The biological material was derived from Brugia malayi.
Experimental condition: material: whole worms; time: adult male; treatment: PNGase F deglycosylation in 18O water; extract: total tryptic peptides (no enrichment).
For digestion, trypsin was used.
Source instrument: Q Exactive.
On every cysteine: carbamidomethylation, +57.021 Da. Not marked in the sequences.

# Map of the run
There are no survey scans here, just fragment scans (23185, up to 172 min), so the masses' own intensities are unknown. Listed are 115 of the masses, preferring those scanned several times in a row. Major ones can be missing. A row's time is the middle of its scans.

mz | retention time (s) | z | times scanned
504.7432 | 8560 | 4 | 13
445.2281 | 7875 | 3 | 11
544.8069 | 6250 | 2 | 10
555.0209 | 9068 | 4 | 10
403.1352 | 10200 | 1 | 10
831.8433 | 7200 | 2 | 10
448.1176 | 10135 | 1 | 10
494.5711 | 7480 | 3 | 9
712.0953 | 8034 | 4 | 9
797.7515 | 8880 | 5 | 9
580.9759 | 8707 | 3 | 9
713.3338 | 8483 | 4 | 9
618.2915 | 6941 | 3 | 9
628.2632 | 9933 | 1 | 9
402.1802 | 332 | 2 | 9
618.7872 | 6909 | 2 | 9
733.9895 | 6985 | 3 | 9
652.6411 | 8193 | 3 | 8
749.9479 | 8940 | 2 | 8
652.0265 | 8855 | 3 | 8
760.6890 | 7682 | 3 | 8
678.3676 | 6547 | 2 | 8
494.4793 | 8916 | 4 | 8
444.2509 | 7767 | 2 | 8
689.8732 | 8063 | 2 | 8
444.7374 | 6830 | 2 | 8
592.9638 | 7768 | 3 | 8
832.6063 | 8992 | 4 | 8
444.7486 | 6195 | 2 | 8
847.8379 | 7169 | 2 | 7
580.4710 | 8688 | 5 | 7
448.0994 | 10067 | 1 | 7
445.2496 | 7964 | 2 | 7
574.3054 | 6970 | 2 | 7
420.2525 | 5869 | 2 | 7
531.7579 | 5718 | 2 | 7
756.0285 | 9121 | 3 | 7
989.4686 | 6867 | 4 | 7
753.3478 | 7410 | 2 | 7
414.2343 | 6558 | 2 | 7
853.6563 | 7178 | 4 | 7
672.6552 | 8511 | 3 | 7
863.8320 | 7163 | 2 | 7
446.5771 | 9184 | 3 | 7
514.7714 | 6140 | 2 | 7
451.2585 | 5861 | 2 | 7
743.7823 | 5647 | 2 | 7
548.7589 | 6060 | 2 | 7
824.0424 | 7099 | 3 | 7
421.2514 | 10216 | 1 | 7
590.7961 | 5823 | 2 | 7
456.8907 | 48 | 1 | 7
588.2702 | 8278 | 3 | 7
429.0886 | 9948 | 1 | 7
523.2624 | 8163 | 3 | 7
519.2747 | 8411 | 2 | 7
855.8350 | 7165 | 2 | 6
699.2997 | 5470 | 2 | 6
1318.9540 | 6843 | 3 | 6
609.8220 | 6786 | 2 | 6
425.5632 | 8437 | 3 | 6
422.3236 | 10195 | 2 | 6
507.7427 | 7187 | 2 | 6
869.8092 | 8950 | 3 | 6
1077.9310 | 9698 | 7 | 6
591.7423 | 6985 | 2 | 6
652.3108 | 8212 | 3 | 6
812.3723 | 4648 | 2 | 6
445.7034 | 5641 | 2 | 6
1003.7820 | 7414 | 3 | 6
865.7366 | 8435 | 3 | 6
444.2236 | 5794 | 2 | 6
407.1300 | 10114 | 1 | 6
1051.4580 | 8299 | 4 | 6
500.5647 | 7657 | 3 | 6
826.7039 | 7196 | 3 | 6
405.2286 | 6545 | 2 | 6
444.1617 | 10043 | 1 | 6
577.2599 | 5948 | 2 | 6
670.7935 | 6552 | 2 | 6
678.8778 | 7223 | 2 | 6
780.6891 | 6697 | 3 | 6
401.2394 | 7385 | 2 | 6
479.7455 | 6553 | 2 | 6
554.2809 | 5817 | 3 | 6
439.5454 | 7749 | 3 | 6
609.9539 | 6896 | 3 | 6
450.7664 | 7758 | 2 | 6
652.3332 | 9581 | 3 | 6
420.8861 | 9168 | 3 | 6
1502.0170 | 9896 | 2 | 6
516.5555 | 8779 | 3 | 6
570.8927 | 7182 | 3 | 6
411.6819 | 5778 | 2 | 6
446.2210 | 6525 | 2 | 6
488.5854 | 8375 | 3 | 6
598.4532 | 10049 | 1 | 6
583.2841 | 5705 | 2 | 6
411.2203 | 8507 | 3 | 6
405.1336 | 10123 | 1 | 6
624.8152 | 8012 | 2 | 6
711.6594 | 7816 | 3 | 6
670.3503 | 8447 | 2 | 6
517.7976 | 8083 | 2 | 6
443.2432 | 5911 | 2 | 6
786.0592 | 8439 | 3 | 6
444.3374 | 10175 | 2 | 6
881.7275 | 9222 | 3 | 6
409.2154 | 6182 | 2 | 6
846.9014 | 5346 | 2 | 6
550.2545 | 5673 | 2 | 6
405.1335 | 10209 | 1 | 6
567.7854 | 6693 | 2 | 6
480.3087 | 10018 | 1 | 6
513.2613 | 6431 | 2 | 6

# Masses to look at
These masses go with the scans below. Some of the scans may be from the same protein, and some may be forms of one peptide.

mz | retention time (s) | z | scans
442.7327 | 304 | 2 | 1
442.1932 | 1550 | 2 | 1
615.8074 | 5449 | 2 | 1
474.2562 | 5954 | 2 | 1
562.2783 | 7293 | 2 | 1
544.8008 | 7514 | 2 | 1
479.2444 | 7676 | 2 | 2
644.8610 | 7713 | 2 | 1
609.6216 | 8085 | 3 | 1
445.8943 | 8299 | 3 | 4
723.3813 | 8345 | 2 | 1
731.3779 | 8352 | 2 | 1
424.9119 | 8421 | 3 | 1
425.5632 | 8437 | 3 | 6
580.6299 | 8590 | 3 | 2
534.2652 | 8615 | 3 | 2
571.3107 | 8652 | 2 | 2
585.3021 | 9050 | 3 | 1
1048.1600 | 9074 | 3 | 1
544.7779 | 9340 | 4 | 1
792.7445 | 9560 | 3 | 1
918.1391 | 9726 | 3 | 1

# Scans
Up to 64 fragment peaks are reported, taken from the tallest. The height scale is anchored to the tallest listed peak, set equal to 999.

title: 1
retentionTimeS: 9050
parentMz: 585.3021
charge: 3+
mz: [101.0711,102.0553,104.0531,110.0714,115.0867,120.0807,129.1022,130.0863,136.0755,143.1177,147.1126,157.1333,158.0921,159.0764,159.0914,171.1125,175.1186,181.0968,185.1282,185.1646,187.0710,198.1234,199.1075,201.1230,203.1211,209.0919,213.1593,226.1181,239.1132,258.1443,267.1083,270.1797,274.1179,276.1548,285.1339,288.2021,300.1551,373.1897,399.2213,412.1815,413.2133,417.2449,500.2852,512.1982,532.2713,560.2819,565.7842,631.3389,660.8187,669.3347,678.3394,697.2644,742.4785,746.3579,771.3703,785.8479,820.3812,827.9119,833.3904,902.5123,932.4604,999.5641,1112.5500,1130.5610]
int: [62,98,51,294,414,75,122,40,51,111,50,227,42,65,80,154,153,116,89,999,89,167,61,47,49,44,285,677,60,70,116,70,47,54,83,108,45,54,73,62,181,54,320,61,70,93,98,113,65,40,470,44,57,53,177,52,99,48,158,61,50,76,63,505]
Annotation:
147.1126 → y(1) +K
276.1548 → y(2) +E
413.2133 → y(3) +H
560.2819 → y(4) +F
746.3579 → y(5) +W
833.3904 → y(6) +S
932.4604 → y(7) +V
1130.5610 → y(9) +PT
565.7842 → y(9)++
678.3394 → y(11)++ +PQ
771.3703 → y(13)++ +GE
827.9119 → y(14)++ +I
213.1593 → b(2) +VI
270.1797 → b(3) +G
399.2213 → b(4) +E
129.1022 → y(1)-H2O
130.0863 → y(1)-NH3
258.1443 → y(2)-H2O
1112.5500 → y(9)-H2O
669.3347 → y(11)-H2O++
185.1646 → a(2)
143.1177 → int. IG-CO
159.0764 → int. GE-CO
171.1125 → int. IG
181.0968 → int. PT-H2O
187.0710 → int. GE
198.1234 → int. PQ-CO
199.1075 → int. PT
201.1230 → int. TV
226.1181 → int. PQ
239.1132 → int. HE-CO
267.1083 → int. HE
274.1179 → int. SW
285.1339 → int. FH
300.1551 → int. IGE
412.1815 → int. GEPQ
101.0711 → imm Q
102.0553 → imm E
110.0714 → imm H
120.0807 → imm F
159.0914 → imm W
First choice: VIGEPQPTVSWFHEK
Estimated confidence: 99%

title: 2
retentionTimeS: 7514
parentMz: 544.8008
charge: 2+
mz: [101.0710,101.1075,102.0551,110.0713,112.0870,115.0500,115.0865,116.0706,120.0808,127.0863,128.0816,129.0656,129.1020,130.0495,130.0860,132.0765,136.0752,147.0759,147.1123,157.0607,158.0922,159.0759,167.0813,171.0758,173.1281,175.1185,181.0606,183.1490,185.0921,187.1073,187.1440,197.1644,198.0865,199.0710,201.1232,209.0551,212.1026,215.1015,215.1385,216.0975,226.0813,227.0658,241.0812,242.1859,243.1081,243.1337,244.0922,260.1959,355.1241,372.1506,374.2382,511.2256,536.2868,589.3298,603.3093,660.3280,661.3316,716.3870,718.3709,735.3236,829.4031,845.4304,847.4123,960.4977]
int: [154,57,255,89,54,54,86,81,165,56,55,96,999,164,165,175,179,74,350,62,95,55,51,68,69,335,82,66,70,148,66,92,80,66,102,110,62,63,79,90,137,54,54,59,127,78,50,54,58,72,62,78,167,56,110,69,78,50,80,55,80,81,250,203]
Annotation:
147.1123 → y(1) +K
260.1959 → y(2) +I
374.2382 → y(3) +N
589.3298 → y(5) +SQ
718.3709 → y(6) +E
847.4123 → y(7) +E
960.4977 → y(8) +L
242.1859 → b(2) +KL
829.4031 → b(7)
129.1020 → y(1)-H2O
130.0860 → y(1)-NH3
101.1075 → a(1)
536.2868 → prec-NH3++
101.0710 → imm Q
102.0551 → imm E
First choice: KLEESQNIK
Estimated confidence: 99%

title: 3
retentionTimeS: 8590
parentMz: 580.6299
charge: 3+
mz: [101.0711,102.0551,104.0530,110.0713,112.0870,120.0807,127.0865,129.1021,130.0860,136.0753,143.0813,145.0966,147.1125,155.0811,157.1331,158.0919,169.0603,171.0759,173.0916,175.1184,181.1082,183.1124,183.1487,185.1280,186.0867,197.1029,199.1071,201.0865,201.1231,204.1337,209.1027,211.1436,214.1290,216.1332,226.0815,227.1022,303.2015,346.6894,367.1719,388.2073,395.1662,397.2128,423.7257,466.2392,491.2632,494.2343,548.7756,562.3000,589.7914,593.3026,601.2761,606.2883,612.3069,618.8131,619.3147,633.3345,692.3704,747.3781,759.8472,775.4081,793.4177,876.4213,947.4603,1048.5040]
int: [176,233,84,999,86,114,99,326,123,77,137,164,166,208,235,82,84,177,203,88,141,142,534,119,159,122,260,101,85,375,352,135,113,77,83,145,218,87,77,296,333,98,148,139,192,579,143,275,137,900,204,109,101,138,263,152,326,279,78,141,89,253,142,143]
Annotation:
147.1125 → y(1) +K
204.1337 → y(2) +G
303.2015 → y(3) +V
491.2632 → y(5) +GM
562.3000 → y(6) +A
633.3345 → y(7) +A
747.3781 → y(8) +N
876.4213 → y(9) +E
947.4603 → y(10) +A
1048.5040 → y(11) +T
209.1027 → b(2) +HA
395.1662 → b(4) +GE
494.2343 → b(5) +V
593.3026 → b(6) +V
692.3704 → b(7) +V
346.6894 → b(7)++
793.4177 → b(8) +T
397.2128 → b(8)++
589.7914 → b(12)++
129.1021 → y(1)-H2O
130.0860 → y(1)-NH3
775.4081 → b(8)-H2O
388.2073 → b(8)-H2O++
423.7257 → b(9)-H2O++
181.1082 → a(2)
367.1719 → a(4)
466.2392 → a(5)
143.0813 → int. AA
145.0966 → int. TA-CO
155.0811 → int. TA-H2O
158.0919 → int. NA-CO
173.0916 → int. TA
183.1124 → int. VT-H2O
186.0867 → int. NA
201.0865 → int. AE
201.1231 → int. VT
102.0551 → imm E
104.0530 → imm M
110.0713 → imm H
First choice: HAGEVVVTAENAAGMVGK
Estimated confidence: 99%

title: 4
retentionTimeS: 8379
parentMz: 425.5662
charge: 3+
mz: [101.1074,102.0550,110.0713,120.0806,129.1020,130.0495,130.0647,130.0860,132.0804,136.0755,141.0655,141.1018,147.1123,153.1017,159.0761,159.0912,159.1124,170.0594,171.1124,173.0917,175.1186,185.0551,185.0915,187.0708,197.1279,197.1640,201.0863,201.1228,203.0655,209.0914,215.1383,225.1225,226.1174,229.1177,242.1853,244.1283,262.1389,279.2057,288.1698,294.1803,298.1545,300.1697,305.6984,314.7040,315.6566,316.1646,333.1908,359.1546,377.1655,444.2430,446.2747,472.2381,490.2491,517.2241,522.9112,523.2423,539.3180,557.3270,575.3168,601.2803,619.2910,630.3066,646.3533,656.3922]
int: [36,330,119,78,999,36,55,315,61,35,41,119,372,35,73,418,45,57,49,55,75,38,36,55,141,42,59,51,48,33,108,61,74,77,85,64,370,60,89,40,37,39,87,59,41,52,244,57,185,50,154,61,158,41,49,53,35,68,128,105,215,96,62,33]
Annotation:
147.1123 → y(1) +K
262.1389 → y(2) +D
377.1655 → y(3) +D
490.2491 → y(4) +L
619.2910 → y(5) +E
242.1853 → b(2) +LK
557.3270 → b(5) +IDS
656.3922 → b(6) +V
129.1020 → y(1)-H2O
130.0860 → y(1)-NH3
244.1283 → y(2)-H2O
359.1546 → y(3)-H2O
472.2381 → y(4)-H2O
601.2803 → y(5)-H2O
539.3180 → b(5)-H2O
444.2430 → int. KIDS
101.1074 → imm K
102.0550 → imm E
First choice: LKIDSVELDDK
Estimated confidence: 99%

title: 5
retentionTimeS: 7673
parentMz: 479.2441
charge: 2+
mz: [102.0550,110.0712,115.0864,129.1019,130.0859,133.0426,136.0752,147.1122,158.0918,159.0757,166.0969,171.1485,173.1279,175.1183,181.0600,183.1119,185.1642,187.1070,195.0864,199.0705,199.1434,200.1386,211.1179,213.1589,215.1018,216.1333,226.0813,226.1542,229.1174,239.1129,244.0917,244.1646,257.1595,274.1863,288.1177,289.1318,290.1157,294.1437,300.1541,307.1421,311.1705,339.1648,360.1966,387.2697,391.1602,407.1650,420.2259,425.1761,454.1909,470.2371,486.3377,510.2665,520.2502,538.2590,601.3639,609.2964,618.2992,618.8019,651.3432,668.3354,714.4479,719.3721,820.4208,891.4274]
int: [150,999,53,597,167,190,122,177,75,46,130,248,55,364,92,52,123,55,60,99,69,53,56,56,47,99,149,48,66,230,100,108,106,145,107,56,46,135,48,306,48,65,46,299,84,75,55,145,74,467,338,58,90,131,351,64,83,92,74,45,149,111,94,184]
Annotation:
147.1122 → y(1) +K
307.1421 → y(2) +C
420.2259 → y(3) +I
719.3721 → y(6) +GEI
820.4208 → y(7) +T
239.1129 → b(2) +HT
425.1761 → b(4) +GE
538.2590 → b(5) +I
651.3432 → b(6) +I
129.1019 → y(1)-H2O
130.0859 → y(1)-NH3
289.1318 → y(2)-H2O
290.1157 → y(2)-NH3
407.1650 → b(4)-H2O
520.2502 → b(5)-H2O
211.1179 → a(2)
510.2665 → a(5)
470.2371 → prec-H2O++
288.1177 → int. TGE
300.1541 → int. GEI
102.0550 → imm E
110.0712 → imm H
133.0426 → imm C(cam)
First choice: HTGEIICK
Estimated confidence: 99%

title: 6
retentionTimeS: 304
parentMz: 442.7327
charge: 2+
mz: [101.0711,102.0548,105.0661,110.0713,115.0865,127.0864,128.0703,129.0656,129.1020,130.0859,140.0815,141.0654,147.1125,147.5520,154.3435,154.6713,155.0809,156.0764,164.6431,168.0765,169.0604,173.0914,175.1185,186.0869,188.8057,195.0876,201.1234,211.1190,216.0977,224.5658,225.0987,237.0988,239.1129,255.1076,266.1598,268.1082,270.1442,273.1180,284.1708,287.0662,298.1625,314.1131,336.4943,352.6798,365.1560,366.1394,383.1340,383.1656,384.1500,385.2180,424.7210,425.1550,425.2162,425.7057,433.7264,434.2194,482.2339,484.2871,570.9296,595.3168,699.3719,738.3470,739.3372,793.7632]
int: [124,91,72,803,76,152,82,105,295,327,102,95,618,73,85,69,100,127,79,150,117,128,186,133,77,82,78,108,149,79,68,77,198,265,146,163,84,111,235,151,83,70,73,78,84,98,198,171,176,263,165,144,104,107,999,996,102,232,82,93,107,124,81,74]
Annotation:
147.1125 → y(1) +K
284.1708 → y(2) +H
385.2180 → y(3) +T
484.2871 → y(4) +V
699.3719 → y(6) +SQ
186.0869 → b(2) +QG
273.1180 → b(3) +S
738.3470 → b(7)
129.1020 → y(1)-H2O
130.0859 → y(1)-NH3
266.1598 → y(2)-H2O
595.3168 → y(5)-NH3
298.1625 → y(5)-NH3++
168.0765 → b(2)-H2O
169.0604 → b(2)-NH3
255.1076 → b(3)-H2O
383.1656 → b(4)-H2O
384.1500 → b(4)-NH3
482.2339 → b(5)-H2O
101.0711 → a(1)
433.7264 → prec-H2O++
434.2194 → prec-NH3++
201.1234 → int. VT
211.1190 → int. TH-CO
216.0977 → int. SQ
239.1129 → int. TH
110.0713 → imm H
First choice: QGSQVTHK
Estimated confidence: 99%

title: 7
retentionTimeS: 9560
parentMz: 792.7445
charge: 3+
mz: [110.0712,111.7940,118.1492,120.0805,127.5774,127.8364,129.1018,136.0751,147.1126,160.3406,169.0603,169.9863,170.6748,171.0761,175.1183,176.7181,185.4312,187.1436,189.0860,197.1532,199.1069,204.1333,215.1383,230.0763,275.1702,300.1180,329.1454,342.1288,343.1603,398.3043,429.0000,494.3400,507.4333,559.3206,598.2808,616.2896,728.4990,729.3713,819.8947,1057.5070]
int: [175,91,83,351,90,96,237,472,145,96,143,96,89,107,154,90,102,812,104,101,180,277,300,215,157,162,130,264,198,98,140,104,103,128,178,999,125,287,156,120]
Annotation:
147.1126 → y(1) +K
204.1333 → y(2) +G
275.1702 → y(3) +A
616.2896 → y(6) +PED
729.3713 → y(7) +I
1057.5070 → y(10) +DNV
215.1383 → b(2) +TI
129.1018 → y(1)-H2O
598.2808 → y(6)-H2O
187.1436 → a(2)
171.0761 → int. TS-H2O
189.0860 → int. TS
230.0763 → int. DN
329.1454 → int. DNV
342.1288 → int. PED
343.1603 → int. IDN
136.0751 → imm Y
First choice: TIEGYVTSELIIDNVIPEDAGK
Estimated confidence: 90%

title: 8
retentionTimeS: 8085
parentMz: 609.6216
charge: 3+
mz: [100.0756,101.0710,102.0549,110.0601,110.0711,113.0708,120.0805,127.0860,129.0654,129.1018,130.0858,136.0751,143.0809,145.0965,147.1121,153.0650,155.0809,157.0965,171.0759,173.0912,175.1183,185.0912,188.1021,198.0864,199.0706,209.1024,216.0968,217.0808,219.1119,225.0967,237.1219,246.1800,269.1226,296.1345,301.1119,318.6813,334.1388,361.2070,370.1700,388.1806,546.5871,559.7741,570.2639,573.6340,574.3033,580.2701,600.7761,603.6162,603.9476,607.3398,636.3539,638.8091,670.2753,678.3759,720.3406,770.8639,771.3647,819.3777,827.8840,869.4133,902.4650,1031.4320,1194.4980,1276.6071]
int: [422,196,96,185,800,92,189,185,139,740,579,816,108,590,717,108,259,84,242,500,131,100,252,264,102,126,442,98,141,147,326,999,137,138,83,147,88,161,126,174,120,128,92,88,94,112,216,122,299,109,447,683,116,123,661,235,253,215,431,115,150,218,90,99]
Annotation:
147.1121 → y(1) +K
246.1800 → y(2) +V
361.2070 → y(3) +D
607.3398 → y(5) +FV
678.3759 → y(6) +A
902.4650 → y(8) +SH
559.7741 → y(10)++ +SE
1276.6071 → y(12) +GT
638.8091 → y(12)++
720.3406 → y(13)++ +Y
770.8639 → y(14)++ +T
827.8840 → y(15)++ +N
173.0912 → b(2) +AT
388.1806 → b(4) +NT
129.1018 → y(1)-H2O
130.0858 → y(1)-NH3
819.3777 → y(15)-NH3++
155.0809 → b(2)-H2O
269.1226 → b(3)-H2O
370.1700 → b(4)-H2O
145.0965 → a(2)
603.6162 → prec-H2O+++
603.9476 → prec-NH3+++
188.1021 → int. TN-CO
198.0864 → int. TN-H2O
199.0706 → int. SE-H2O
209.1024 → int. HA
216.0968 → int. TN
217.0808 → int. SE
219.1119 → int. AF
225.0967 → int. SH
296.1345 → int. SHA
102.0549 → imm E
110.0711 → imm H
120.0805 → imm F
136.0751 → imm Y
771.3647 → y(14)++ isotope
First choice: ATNTYGTSESHAFVDVK
Estimated confidence: 99%

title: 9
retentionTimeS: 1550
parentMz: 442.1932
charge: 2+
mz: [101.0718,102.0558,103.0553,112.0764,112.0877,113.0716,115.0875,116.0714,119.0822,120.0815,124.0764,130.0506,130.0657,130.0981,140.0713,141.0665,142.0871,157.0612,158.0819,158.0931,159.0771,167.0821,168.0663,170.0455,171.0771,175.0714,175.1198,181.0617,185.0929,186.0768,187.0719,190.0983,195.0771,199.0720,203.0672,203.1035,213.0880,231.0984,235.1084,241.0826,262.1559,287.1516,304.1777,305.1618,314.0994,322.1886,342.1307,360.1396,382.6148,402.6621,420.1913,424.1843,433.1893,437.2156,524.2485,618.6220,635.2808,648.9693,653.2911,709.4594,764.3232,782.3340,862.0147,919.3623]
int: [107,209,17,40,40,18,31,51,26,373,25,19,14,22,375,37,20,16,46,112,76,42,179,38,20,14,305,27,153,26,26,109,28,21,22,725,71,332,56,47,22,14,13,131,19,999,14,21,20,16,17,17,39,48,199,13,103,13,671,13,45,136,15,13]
Annotation:
175.1198 → y(1) +R
322.1886 → y(2) +F
437.2156 → y(3) +D
524.2485 → y(4) +S
653.2911 → y(5) +E
782.3340 → y(6) +E
231.0984 → b(2) +TE
360.1396 → b(3) +E
158.0931 → y(1)-NH3
304.1777 → y(2)-H2O
305.1618 → y(2)-NH3
420.1913 → y(3)-NH3
635.2808 → y(5)-H2O
764.3232 → y(6)-H2O
213.0880 → b(2)-H2O
342.1307 → b(3)-H2O
203.1035 → a(2)
433.1893 → prec-H2O++
175.0714 → int. SD-CO
203.0672 → int. SD
102.0558 → imm E
112.0877 → imm R-NH3
120.0815 → imm F
First choice: TEESDFR
Estimated confidence: 99%

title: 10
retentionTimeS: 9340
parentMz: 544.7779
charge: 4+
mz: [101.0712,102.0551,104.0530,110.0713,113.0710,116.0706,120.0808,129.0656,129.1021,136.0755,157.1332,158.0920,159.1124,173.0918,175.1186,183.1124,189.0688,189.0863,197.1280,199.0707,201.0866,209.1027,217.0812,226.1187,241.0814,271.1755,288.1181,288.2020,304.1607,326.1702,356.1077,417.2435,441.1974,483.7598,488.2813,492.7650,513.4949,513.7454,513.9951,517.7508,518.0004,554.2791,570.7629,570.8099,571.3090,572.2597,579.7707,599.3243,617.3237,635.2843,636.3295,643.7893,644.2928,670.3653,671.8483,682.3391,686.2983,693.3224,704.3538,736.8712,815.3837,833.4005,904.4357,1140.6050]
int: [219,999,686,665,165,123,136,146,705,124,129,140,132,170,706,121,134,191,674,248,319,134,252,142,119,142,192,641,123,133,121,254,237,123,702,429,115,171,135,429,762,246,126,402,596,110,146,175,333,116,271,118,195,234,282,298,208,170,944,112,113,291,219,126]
Annotation:
175.1186 → y(1) +R
288.2020 → y(2) +I
417.2435 → y(3) +E
488.2813 → y(4) +A
617.3237 → y(5) +E
704.3538 → y(6) +S
833.4005 → y(7) +E
904.4357 → y(8) +A
599.3243 → b(5)
670.3653 → b(6) +A
492.7650 → b(9)++ +INS
1140.6050 → b(11) +VG
570.8099 → b(11)++
636.3295 → b(12)++ +M
671.8483 → b(13)++ +A
158.0920 → y(1)-NH3
271.1755 → y(2)-NH3
815.3837 → y(7)-H2O
483.7598 → b(9)-H2O++
173.0918 → int. AE-CO
189.0688 → int. GM
189.0863 → int. ES-CO
199.0707 → int. ES-H2O
201.0866 → int. AE
209.1027 → int. HA
217.0812 → int. ES
288.1181 → int. AES
102.0551 → imm E
104.0530 → imm M
110.0713 → imm H
136.0755 → imm Y
571.3090 → b(11)++ isotope
First choice: KYHAVAINSVGMAESEAEIR as its M+1 isotope
Estimated confidence: 99%

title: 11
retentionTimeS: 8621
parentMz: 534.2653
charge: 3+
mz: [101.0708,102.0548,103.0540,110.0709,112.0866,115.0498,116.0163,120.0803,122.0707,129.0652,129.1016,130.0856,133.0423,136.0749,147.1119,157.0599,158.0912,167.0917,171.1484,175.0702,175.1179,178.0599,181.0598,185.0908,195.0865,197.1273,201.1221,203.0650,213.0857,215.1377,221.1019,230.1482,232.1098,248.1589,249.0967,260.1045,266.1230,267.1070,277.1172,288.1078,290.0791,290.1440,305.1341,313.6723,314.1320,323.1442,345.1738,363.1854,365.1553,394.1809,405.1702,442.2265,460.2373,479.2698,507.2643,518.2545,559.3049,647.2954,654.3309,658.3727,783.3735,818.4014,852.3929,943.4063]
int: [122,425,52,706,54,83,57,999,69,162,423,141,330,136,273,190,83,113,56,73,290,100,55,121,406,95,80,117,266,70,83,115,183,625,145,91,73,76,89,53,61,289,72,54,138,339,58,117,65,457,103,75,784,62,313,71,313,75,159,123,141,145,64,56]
Annotation:
147.1119 → y(1) +K
248.1589 → y(2) +T
363.1854 → y(3) +D
460.2373 → y(4) +P
559.3049 → y(5) +V
658.3727 → y(6) +V
818.4014 → y(7) +C
195.0865 → b(2) +GH
323.1442 → b(3) +Q
394.1809 → b(4) +A
507.2643 → b(5) +I
654.3309 → b(6) +F
783.3735 → b(7) +E
943.4063 → b(8) +C
129.1016 → y(1)-H2O
130.0856 → y(1)-NH3
230.1482 → y(2)-H2O
345.1738 → y(3)-H2O
442.2265 → y(4)-H2O
305.1341 → b(3)-H2O
167.0917 → a(2)
479.2698 → a(5)
185.0908 → int. PD-CO
197.1273 → int. VP
213.0857 → int. PD
232.1098 → int. CV-CO
260.1045 → int. CV
266.1230 → int. HQ
277.1172 → int. FE
290.0791 → int. EC
314.1320 → int. PDT
101.0708 → imm Q
102.0548 → imm E
110.0709 → imm H
120.0803 → imm F
133.0423 → imm C(cam)
First choice: GHQAIFECVVPDTK
Estimated confidence: 99%

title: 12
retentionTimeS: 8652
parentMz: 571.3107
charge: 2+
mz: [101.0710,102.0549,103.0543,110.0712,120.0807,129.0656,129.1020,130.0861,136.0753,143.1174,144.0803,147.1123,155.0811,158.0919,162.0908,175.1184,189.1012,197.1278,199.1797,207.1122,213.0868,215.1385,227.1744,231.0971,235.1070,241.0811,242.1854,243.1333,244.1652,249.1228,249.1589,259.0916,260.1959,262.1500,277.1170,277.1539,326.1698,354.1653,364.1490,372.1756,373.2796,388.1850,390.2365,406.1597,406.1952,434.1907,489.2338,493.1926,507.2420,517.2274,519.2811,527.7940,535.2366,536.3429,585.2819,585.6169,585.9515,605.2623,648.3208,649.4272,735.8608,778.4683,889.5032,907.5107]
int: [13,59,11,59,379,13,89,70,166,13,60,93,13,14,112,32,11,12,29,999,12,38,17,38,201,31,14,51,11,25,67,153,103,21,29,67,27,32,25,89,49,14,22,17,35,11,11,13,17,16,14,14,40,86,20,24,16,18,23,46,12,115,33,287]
Annotation:
147.1123 → y(1) +K
260.1959 → y(2) +L
373.2796 → y(3) +I
536.3429 → y(4) +Y
649.4272 → y(5) +I
778.4683 → y(6) +E
907.5107 → y(7) +E
527.7940 → y(8)++ +F
235.1070 → b(2) +SF
364.1490 → b(3) +E
493.1926 → b(4) +E
129.1020 → y(1)-H2O
130.0861 → y(1)-NH3
242.1854 → y(2)-H2O
889.5032 → y(7)-H2O
519.2811 → y(8)-NH3++
207.1122 → a(2)
199.1797 → int. IL-CO
215.1385 → int. EI-CO
227.1744 → int. IL
231.0971 → int. EE-CO
241.0811 → int. EE-H2O
243.1333 → int. EI
249.1228 → int. FE-CO
249.1589 → int. IY-CO
259.0916 → int. EE
277.1170 → int. FE
277.1539 → int. IY
354.1653 → int. EEI-H2O
372.1756 → int. EEI
388.1850 → int. EIY-H2O
390.2365 → int. IYI
406.1597 → int. FEE
406.1952 → int. EIY
535.2366 → int. EEIY
102.0549 → imm E
120.0807 → imm F
136.0753 → imm Y
First choice: SFEEIYILK
Estimated confidence: 99%

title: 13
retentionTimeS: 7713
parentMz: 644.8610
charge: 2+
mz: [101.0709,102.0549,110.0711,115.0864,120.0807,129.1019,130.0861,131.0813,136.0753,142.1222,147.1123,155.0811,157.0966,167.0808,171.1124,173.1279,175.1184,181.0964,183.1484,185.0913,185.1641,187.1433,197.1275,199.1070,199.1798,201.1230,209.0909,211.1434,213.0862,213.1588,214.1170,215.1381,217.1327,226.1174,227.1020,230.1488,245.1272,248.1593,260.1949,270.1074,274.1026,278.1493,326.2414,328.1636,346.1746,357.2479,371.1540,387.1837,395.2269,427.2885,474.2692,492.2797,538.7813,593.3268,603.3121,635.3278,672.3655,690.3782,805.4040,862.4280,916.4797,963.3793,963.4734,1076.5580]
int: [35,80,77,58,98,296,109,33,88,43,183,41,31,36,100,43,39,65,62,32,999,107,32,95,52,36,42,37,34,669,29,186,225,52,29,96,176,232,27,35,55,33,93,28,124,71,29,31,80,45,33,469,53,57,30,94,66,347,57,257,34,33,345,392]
Annotation:
147.1123 → y(1) +K
248.1593 → y(2) +T
395.2269 → y(3) +F
492.2797 → y(4) +P
593.3268 → y(5) +T
690.3782 → y(6) +P
805.4040 → y(7) +D
862.4280 → y(8) +G
963.4734 → y(9) +T
1076.5580 → y(10) +I
538.7813 → y(10)++
213.1588 → b(2) +VI
326.2414 → b(3) +I
427.2885 → b(4) +T
129.1019 → y(1)-H2O
130.0861 → y(1)-NH3
230.1488 → y(2)-H2O
474.2692 → y(4)-H2O
672.3655 → y(6)-H2O
185.1641 → a(2)
171.1124 → int. PT-CO
181.0964 → int. PT-H2O
185.0913 → int. DP-CO
187.1433 → int. IT-CO
197.1275 → int. IT-H2O
199.1070 → int. PT
213.0862 → int. DP
215.1381 → int. IT
217.1327 → int. PF-CO
245.1272 → int. PF
270.1074 → int. GDP
274.1026 → int. TGD
328.1636 → int. TPF-H2O
346.1746 → int. TPF
371.1540 → int. TGDP
387.1837 → int. ITGD
120.0807 → imm F
First choice: VIITGDPTPFTK
Estimated confidence: 99%

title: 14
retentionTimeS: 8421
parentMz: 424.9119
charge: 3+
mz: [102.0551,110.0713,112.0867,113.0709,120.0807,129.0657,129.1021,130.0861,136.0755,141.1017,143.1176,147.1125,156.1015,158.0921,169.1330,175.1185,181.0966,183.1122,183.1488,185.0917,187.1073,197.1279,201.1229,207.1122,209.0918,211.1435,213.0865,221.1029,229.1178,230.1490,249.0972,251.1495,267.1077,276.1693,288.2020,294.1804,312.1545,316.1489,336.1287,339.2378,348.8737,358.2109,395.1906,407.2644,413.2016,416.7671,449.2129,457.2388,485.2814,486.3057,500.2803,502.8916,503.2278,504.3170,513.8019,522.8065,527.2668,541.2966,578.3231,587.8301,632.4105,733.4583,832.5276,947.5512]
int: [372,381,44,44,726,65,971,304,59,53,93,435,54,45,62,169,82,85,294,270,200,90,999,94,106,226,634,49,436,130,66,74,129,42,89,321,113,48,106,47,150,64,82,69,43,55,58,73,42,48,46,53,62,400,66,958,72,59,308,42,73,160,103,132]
Annotation:
147.1125 → y(1) +K
294.1804 → y(2) +F
407.2644 → y(3) +I
504.3170 → y(4) +P
632.4105 → y(5) +K
733.4583 → y(6) +T
832.5276 → y(7) +V
416.7671 → y(7)++
947.5512 → y(8) +D
522.8065 → y(9)++ +P
348.8737 → y(9)+++
229.1178 → b(2) +VE
129.1021 → y(1)-H2O
130.0861 → y(1)-NH3
276.1693 → y(2)-H2O
486.3057 → y(4)-H2O
513.8019 → y(9)-H2O++
578.3231 → y(10)-H2O++
201.1229 → a(2)
183.1488 → int. PI-CO
185.0917 → int. PD-CO
211.1435 → int. PI
213.0865 → int. PD
230.1490 → int. TK
312.1545 → int. PDV
316.1489 → int. DVT
339.2378 → int. KPI
358.2109 → int. PIF
413.2016 → int. PDVT
541.2966 → int. PDVTK
102.0551 → imm E
120.0807 → imm F
First choice: VEPDVTKPIFK
Estimated confidence: 99%

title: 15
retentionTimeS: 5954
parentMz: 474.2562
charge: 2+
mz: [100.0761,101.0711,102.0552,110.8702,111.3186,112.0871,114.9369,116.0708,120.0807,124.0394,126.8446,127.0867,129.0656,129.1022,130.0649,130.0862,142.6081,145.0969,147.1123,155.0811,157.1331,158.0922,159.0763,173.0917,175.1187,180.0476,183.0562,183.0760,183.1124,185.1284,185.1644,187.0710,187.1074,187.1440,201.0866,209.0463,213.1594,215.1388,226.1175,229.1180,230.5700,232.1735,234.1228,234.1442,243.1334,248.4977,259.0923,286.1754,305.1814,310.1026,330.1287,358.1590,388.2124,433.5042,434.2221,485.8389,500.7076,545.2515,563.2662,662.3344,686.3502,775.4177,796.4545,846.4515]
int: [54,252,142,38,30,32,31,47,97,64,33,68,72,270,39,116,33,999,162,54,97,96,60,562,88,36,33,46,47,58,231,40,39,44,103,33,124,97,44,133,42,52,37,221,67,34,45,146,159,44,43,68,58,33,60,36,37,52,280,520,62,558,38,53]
Annotation:
147.1123 → y(1) +K
234.1442 → y(2) +S
305.1814 → y(3) +A
434.2221 → y(4) +E
563.2662 → y(5) +E
662.3344 → y(6) +V
775.4177 → y(7) +I
388.2124 → y(7)++
846.4515 → y(8) +A
173.0917 → b(2) +TA
286.1754 → b(3) +I
129.1022 → y(1)-H2O
130.0862 → y(1)-NH3
545.2515 → y(5)-H2O
155.0811 → b(2)-H2O
145.0969 → a(2)
157.1331 → int. AI-CO
159.0763 → int. AS
183.0760 → int. EA-H2O
185.1284 → int. AI
185.1644 → int. IV-CO
201.0866 → int. EA
213.1594 → int. IV
229.1180 → int. VE
259.0923 → int. EE
330.1287 → int. EEA
358.1590 → int. VEE
102.0552 → imm E
First choice: TAIVEEASK
Estimated confidence: 99%

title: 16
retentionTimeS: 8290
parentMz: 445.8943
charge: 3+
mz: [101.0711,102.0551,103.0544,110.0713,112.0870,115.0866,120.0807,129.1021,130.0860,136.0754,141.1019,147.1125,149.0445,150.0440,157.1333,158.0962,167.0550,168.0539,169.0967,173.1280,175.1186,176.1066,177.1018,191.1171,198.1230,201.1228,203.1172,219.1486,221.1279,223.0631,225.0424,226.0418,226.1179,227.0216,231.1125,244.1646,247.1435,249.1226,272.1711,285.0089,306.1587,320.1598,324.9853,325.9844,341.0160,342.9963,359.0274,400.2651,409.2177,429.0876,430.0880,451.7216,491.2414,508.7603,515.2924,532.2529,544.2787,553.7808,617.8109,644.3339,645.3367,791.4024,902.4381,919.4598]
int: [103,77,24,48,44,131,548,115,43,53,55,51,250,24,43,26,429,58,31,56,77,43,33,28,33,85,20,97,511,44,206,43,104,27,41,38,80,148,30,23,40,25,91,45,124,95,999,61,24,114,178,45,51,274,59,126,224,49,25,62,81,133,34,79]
Annotation:
147.1125 → y(1) +K
244.1646 → y(2) +P
400.2651 → y(3) +R
515.2924 → y(4) +D
644.3339 → y(5) +E
791.4024 → y(6) +F
919.4598 → y(7) +Q
508.7603 → y(8)++ +P
544.2787 → y(9)++ +A
617.8109 → y(10)++ +F
249.1226 → b(2) +TF
320.1598 → b(3) +A
129.1021 → y(1)-H2O
130.0860 → y(1)-NH3
902.4381 → y(7)-NH3
451.7216 → y(7)-NH3++
231.1125 → b(2)-H2O
221.1279 → a(2)
101.0711 → imm Q
102.0551 → imm E
112.0870 → imm R-NH3
120.0807 → imm F
First choice: TFAPQFEDRPK
Estimated confidence: 99%

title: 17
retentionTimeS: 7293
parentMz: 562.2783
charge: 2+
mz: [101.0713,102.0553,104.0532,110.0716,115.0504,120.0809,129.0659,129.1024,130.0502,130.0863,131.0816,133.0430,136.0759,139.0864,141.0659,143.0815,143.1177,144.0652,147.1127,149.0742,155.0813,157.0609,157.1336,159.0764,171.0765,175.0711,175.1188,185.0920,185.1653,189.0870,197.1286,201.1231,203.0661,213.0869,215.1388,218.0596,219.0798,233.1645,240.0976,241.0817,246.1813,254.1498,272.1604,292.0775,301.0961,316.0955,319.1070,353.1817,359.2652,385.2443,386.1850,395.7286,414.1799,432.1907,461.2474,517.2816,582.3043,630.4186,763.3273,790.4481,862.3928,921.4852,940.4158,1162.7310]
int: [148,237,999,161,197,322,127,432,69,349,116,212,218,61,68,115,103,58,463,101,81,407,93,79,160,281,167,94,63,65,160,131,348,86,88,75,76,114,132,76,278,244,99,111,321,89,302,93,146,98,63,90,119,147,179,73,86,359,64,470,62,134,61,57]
Annotation:
147.1127 → y(1) +K
246.1813 → y(2) +V
359.2652 → y(3) +I
630.4186 → y(6) +GTL
790.4481 → y(7) +C
395.7286 → y(7)++
921.4852 → y(8) +M
461.2474 → y(8)++
203.0661 → b(2) +SD
129.1024 → y(1)-H2O
130.0863 → y(1)-NH3
316.0955 → b(3)-H2O
175.0711 → a(2)
254.1498 → int. GTL-H2O
272.1604 → int. GTL
301.0961 → int. CGT-H2O
319.1070 → int. CGT
385.2443 → int. GTLI
432.1907 → int. CGTL
104.0532 → imm M
133.0430 → imm C(cam)
First choice: SDMCGTLIVK
Estimated confidence: 99%

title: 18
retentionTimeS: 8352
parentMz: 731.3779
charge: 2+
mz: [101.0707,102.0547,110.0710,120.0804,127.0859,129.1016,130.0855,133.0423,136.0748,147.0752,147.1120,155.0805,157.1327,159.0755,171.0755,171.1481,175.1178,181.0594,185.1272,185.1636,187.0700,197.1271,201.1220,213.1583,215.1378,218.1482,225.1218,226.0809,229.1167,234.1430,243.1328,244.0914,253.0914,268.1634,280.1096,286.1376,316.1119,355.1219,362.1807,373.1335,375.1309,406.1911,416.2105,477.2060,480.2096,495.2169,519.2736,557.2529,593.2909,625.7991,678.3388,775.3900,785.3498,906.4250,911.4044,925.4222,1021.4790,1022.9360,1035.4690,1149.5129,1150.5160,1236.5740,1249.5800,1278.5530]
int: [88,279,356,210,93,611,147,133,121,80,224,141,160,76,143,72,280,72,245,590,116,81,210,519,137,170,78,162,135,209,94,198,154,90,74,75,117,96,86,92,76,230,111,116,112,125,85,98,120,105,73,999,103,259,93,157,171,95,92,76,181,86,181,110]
Annotation:
147.1120 → y(1) +K
218.1482 → y(2) +A
480.2096 → y(4) +M[Oxidation]D
593.2909 → y(5) +I
1021.4790 → y(9)
1150.5160 → y(10) +E
1249.5800 → y(11) +V
213.1583 → b(2) +LV
129.1016 → y(1)-H2O
130.0855 → y(1)-NH3
201.1220 → y(2)-NH3
416.2105 → y(4)-CH4SO
185.1636 → a(2)
286.1376 → int. VEG
316.1119 → int. EGE
102.0547 → imm E
First choice: LVVEGEELIM[Oxidation]DAK
Estimated confidence: 99%
Probably mixed in: EIHDITTDLNESSM[Oxidation]AIGDSK, 3+, precursor 731.34. Ions: y(2) 234.1430, b(2) 243.1328, y(4) 406.1911, b(4) 495.2169, y(5) 519.2736, y(9) 911.4044, b(8) 925.4222

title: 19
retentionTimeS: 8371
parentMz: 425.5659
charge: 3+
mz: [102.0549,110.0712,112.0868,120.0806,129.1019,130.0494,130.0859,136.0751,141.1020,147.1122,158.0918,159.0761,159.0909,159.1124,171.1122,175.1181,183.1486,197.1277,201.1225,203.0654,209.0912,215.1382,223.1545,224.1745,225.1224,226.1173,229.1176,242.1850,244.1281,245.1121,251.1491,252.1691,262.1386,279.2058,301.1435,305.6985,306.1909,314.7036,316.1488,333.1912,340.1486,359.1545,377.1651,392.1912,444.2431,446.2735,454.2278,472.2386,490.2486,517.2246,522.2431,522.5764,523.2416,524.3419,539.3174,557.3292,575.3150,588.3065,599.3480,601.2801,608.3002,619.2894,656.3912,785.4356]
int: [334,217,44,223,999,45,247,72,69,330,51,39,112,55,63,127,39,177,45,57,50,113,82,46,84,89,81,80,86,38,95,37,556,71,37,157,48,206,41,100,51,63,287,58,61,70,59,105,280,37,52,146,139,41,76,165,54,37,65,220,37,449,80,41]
The same precursor as scan 4 and at about the same time. Recurring here: scan 4's b(2), b(5), b(6), y(1), y(2), y(3), y(4) and y(5).
Annotation:
147.1122 → y(1) +K
262.1386 → y(2) +D
377.1651 → y(3) +D
490.2486 → y(4) +L
619.2894 → y(5) +E
242.1850 → b(2) +LK
557.3292 → b(5) +IDS
656.3912 → b(6) +V
785.4356 → b(7) +E
129.1019 → y(1)-H2O
130.0859 → y(1)-NH3
244.1281 → y(2)-H2O
245.1121 → y(2)-NH3
359.1545 → y(3)-H2O
472.2386 → y(4)-H2O
601.2801 → y(5)-H2O
301.1435 → y(5)-H2O++
224.1745 → b(2)-H2O
539.3174 → b(5)-H2O
316.1488 → int. IDS
444.2431 → int. KIDS
102.0549 → imm E
First choice: LKIDSVELDDK
Estimated confidence: 99%

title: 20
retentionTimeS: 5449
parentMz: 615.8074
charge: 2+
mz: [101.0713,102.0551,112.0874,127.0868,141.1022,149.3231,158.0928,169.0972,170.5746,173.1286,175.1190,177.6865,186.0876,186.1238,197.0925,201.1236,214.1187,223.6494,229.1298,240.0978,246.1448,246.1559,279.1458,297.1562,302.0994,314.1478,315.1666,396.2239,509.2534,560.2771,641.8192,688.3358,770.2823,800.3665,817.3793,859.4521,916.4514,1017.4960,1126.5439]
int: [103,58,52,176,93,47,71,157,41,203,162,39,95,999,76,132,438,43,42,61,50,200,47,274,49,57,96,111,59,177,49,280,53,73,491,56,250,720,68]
Annotation:
175.1190 → y(1) +R
246.1559 → y(2) +A
560.2771 → y(5) +GQE
688.3358 → y(6) +Q
817.3793 → y(7) +E
916.4514 → y(8) +V
1017.4960 → y(9) +T
509.2534 → y(9)++
214.1187 → b(2) +NV
315.1666 → b(3) +T
158.0928 → y(1)-NH3
229.1298 → y(2)-NH3
197.0925 → b(2)-NH3
297.1562 → b(3)-H2O
396.2239 → b(4)-H2O
186.1238 → a(2)
173.1286 → int. VT-CO
186.0876 → int. QG
201.1236 → int. VT
314.1478 → int. QGQ
101.0713 → imm Q
102.0551 → imm E
112.0874 → imm R-NH3
First choice: NVTVEQGQEAR
Estimated confidence: 99%

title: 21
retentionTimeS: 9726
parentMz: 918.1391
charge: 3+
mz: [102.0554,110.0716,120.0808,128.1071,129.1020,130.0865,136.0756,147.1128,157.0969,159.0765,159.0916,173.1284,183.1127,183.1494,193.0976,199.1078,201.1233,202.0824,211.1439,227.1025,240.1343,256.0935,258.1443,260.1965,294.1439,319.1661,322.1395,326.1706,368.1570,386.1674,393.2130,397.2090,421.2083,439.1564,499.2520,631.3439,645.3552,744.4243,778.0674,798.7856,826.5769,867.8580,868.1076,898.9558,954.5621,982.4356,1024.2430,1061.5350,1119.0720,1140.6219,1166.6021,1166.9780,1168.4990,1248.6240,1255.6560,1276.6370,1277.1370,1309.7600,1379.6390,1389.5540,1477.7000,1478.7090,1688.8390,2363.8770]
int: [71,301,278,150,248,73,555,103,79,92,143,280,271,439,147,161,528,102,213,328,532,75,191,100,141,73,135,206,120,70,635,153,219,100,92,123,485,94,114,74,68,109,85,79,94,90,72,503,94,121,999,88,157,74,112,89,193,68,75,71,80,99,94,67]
Annotation:
147.1128 → y(1) +K
260.1965 → y(2) +I
645.3552 → y(6)
744.4243 → y(7) +V
954.5621 → y(9) +PI
1140.6219 → y(11) +GE
1255.6560 → y(12) +N[Deamidated]
898.9558 → y(16)++
1061.5350 → y(19)++ +PEV
1166.6021 → y(21)++ +PI
1276.6370 → y(23)++ +GY
201.1233 → b(2) +VT
258.1443 → b(3) +G
421.2083 → b(4) +Y
631.3439 → b(6) +PI
129.1020 → y(1)-H2O
130.0865 → y(1)-NH3
183.1127 → b(2)-H2O
240.1343 → b(3)-H2O
173.1284 → a(2)
393.2130 → a(4)
159.0765 → int. TG
183.1494 → int. PI-CO
199.1078 → int. PE-CO
202.0824 → int. SN
211.1439 → int. PI
227.1025 → int. PE
322.1395 → int. TGY
326.1706 → int. PEV
386.1674 → int. PSSN
397.2090 → int. PEVA
439.1564 → int. HN[Deamidated]GE
499.2520 → int. PSSNI
102.0554 → imm E
110.0716 → imm H
120.0808 → imm F
136.0756 → imm Y
159.0916 → imm W
1277.1370 → y(23)++ isotope
First choice: VTGYPIPEVAWFHN[Deamidated]GEPIVPSSNIK
Estimated confidence: 98%

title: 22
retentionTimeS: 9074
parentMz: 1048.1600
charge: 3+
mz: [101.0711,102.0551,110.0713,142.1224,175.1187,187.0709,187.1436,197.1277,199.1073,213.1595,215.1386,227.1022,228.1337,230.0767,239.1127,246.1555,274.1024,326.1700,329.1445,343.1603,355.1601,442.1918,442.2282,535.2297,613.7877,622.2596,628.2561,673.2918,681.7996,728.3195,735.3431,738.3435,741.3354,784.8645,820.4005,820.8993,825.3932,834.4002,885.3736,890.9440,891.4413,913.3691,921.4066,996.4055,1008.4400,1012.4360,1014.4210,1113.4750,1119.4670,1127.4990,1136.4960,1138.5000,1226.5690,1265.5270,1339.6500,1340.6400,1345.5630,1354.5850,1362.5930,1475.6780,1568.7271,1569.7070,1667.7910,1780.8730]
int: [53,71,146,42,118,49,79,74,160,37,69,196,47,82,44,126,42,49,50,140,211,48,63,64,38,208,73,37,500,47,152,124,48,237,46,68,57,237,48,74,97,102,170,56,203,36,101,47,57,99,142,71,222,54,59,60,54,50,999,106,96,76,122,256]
Annotation:
175.1187 → y(1) +R
246.1555 → y(2) +A
535.2297 → y(4) +CE
622.2596 → y(5) +S
735.3431 → y(6) +I
921.4066 → y(8) +GE
1008.4400 → y(9) +S
1136.4960 → y(10) +Q
1362.5930 → y(12) +PE
681.7996 → y(12)++
1475.6780 → y(13) +L
738.3435 → y(13)++
215.1386 → b(2) +IT
913.3691 → b(8)
1014.4210 → b(9) +T
1127.4990 → b(10) +L
1226.5690 → b(11) +V
613.7877 → b(11)++
1339.6500 → b(12) +L
1568.7271 → b(14) +ND
784.8645 → b(14)++
1667.7910 → b(15) +V
834.4002 → b(15)++
1780.8730 → b(16) +L
890.9440 → b(16)++
1119.4670 → y(10)-NH3
1345.5630 → y(12)-NH3
673.2918 → y(12)-NH3++
197.1277 → b(2)-H2O
326.1700 → b(3)-H2O
996.4055 → b(9)-H2O
825.3932 → b(15)-H2O++
187.1436 → a(2)
885.3736 → a(8)
187.0709 → int. GE
199.1073 → int. PE-CO
213.1595 → int. LV
227.1022 → int. PE
228.1337 → int. LN
230.0767 → int. ND
239.1127 → int. HT
274.1024 → int. SGE
329.1445 → int. NDV
343.1603 → int. LND
355.1601 → int. PEQ
442.1918 → int. PEQS
442.2282 → int. VLND
628.2561 → int. PEQSGE
101.0711 → imm Q
102.0551 → imm E
110.0713 → imm H
891.4413 → b(16)++ isotope
First choice: ITEEDGMHTLVLNDVLPEQSGEISCEAR
Estimated confidence: 99%

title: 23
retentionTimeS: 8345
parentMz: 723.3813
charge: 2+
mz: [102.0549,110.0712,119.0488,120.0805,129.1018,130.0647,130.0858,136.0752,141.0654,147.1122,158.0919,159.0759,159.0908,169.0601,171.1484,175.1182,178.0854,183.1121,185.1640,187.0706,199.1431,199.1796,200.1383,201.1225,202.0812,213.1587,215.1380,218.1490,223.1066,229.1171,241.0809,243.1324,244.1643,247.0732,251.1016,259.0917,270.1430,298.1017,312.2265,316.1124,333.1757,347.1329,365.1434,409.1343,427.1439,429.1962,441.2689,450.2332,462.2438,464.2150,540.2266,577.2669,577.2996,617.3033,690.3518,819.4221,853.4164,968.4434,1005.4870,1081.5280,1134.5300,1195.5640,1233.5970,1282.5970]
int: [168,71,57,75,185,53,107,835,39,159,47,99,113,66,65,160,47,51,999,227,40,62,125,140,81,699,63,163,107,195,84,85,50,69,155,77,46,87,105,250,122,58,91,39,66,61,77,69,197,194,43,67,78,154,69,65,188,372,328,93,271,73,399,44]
Against scan 18, the neutral mass is about 15.99 Da lighter. Recurring here: that scan's b(2), y(1) and y(2). Moved by the same mass: scan 18's y(4) to 464.2150, y(5) to 577.2996, y(9) to 1005.4870, y(10) to 1134.5300, y(11) to 1233.5970.
Annotation:
147.1122 → y(1) +K
218.1490 → y(2) +A
333.1757 → y(3) +D
464.2150 → y(4) +M
577.2996 → y(5) +I
819.4221 → y(7) +EL
1005.4870 → y(9) +GE
1134.5300 → y(10) +E
1233.5970 → y(11) +V
617.3033 → y(11)++
213.1587 → b(2) +LV
312.2265 → b(3) +V
441.2689 → b(4) +E
129.1018 → y(1)-H2O
130.0858 → y(1)-NH3
200.1383 → y(2)-H2O
201.1225 → y(2)-NH3
185.1640 → a(2)
159.0759 → int. EG-CO
169.0601 → int. EG-H2O
171.1484 → int. VV-CO
187.0706 → int. EG
199.1431 → int. VV
215.1380 → int. EL-CO
229.1171 → int. VE
241.0809 → int. EE-H2O
243.1324 → int. EL
247.0732 → int. MD
259.0917 → int. EE
298.1017 → int. EGE-H2O
316.1124 → int. EGE
429.1962 → int. GEEL
102.0549 → imm E
First choice: LVVEGEELIMDAK
Estimated confidence: 99%

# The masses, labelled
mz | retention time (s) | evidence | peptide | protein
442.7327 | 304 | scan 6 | QGSQVTHK | Immunoglobulin I-set domain containing protein (A0A4E9FFJ6)
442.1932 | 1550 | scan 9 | TEESDFR | Immunoglobulin I-set domain containing protein (A0A4E9FFJ6)
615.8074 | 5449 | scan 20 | NVTVEQGQEAR | Immunoglobulin I-set domain containing protein (A0A4E9FFJ6)
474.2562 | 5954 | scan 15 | TAIVEEASK | Immunoglobulin I-set domain containing protein (A0A4E9FFJ6)
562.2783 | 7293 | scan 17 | SDMCGTLIVK | Immunoglobulin I-set domain containing protein (A0A4E9FFJ6)
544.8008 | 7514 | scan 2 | KLEESQNIK | Immunoglobulin I-set domain containing protein (A0A4E9FFJ6)
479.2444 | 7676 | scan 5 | HTGEIICK | Immunoglobulin I-set domain containing protein (A0A4E9FFJ6)
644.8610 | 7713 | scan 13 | VIITGDPTPFTK | Immunoglobulin I-set domain containing protein (A0A4E9FFJ6)
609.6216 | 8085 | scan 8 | ATNTYGTSESHAFVDVK | Immunoglobulin I-set domain containing protein (A0A4E9FFJ6)
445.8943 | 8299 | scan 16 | TFAPQFEDRPK | Immunoglobulin I-set domain containing protein (A0A4E9FFJ6)
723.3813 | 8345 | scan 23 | LVVEGEELIMDAK | Immunoglobulin I-set domain containing protein (A0A4E9FFJ6)
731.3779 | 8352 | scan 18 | LVVEGEELIM[Oxidation]DAK | Immunoglobulin I-set domain containing protein (A0A4E9FFJ6)
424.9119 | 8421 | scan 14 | VEPDVTKPIFK | Immunoglobulin I-set domain containing protein (A0A4E9FFJ6)
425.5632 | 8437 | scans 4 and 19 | LKIDSVELDDK | Immunoglobulin I-set domain containing protein (A0A4E9FFJ6)
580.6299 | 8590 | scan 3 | HAGEVVVTAENAAGMVGK | Immunoglobulin I-set domain containing protein (A0A4E9FFJ6)
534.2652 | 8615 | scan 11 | GHQAIFECVVPDTK | Immunoglobulin I-set domain containing protein (A0A4E9FFJ6)
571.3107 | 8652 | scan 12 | SFEEIYILK | Immunoglobulin I-set domain containing protein (A0A4E9FFJ6)
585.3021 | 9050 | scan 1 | VIGEPQPTVSWFHEK | Immunoglobulin I-set domain containing protein (A0A4E9FFJ6)
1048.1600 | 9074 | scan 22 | ITEEDGMHTLVLNDVLPEQSGEISCEAR | Immunoglobulin I-set domain containing protein (A0A4E9FFJ6)
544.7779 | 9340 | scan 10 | KYHAVAINSVGMAESEAEIR as its M+1 isotope | Immunoglobulin I-set domain containing protein (A0A4E9FFJ6)
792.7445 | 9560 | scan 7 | TIEGYVTSELIIDNVIPEDAGK | Immunoglobulin I-set domain containing protein (A0A4E9FFJ6)
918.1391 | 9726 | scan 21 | VTGYPIPEVAWFHN[Deamidated]GEPIVPSSNIK | Immunoglobulin I-set domain containing protein (A0A4E9FFJ6)

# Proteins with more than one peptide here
- Scans 1, 2, 3, 4, 5, 6, 7, 8, 9, 10, 11, 12, 13, 14, 15, 16, 17, 18, 19, 20, 21, 22 and 23: 21 peptides of Immunoglobulin I-set domain containing protein (Bm2092, A0A4E9FFJ6). These scans cover residues 1130-1151, 1479-1487, 1495-1512, 1518-1528, 1591-1617, 1745-1797, 1828-1840, 1876-1886, 1938-1949, 2051-2059, 2121-2128, 2175-2182, 2261-2274, 2299-2320, 2375-2398 and 2511-2537 of its 7570 residues.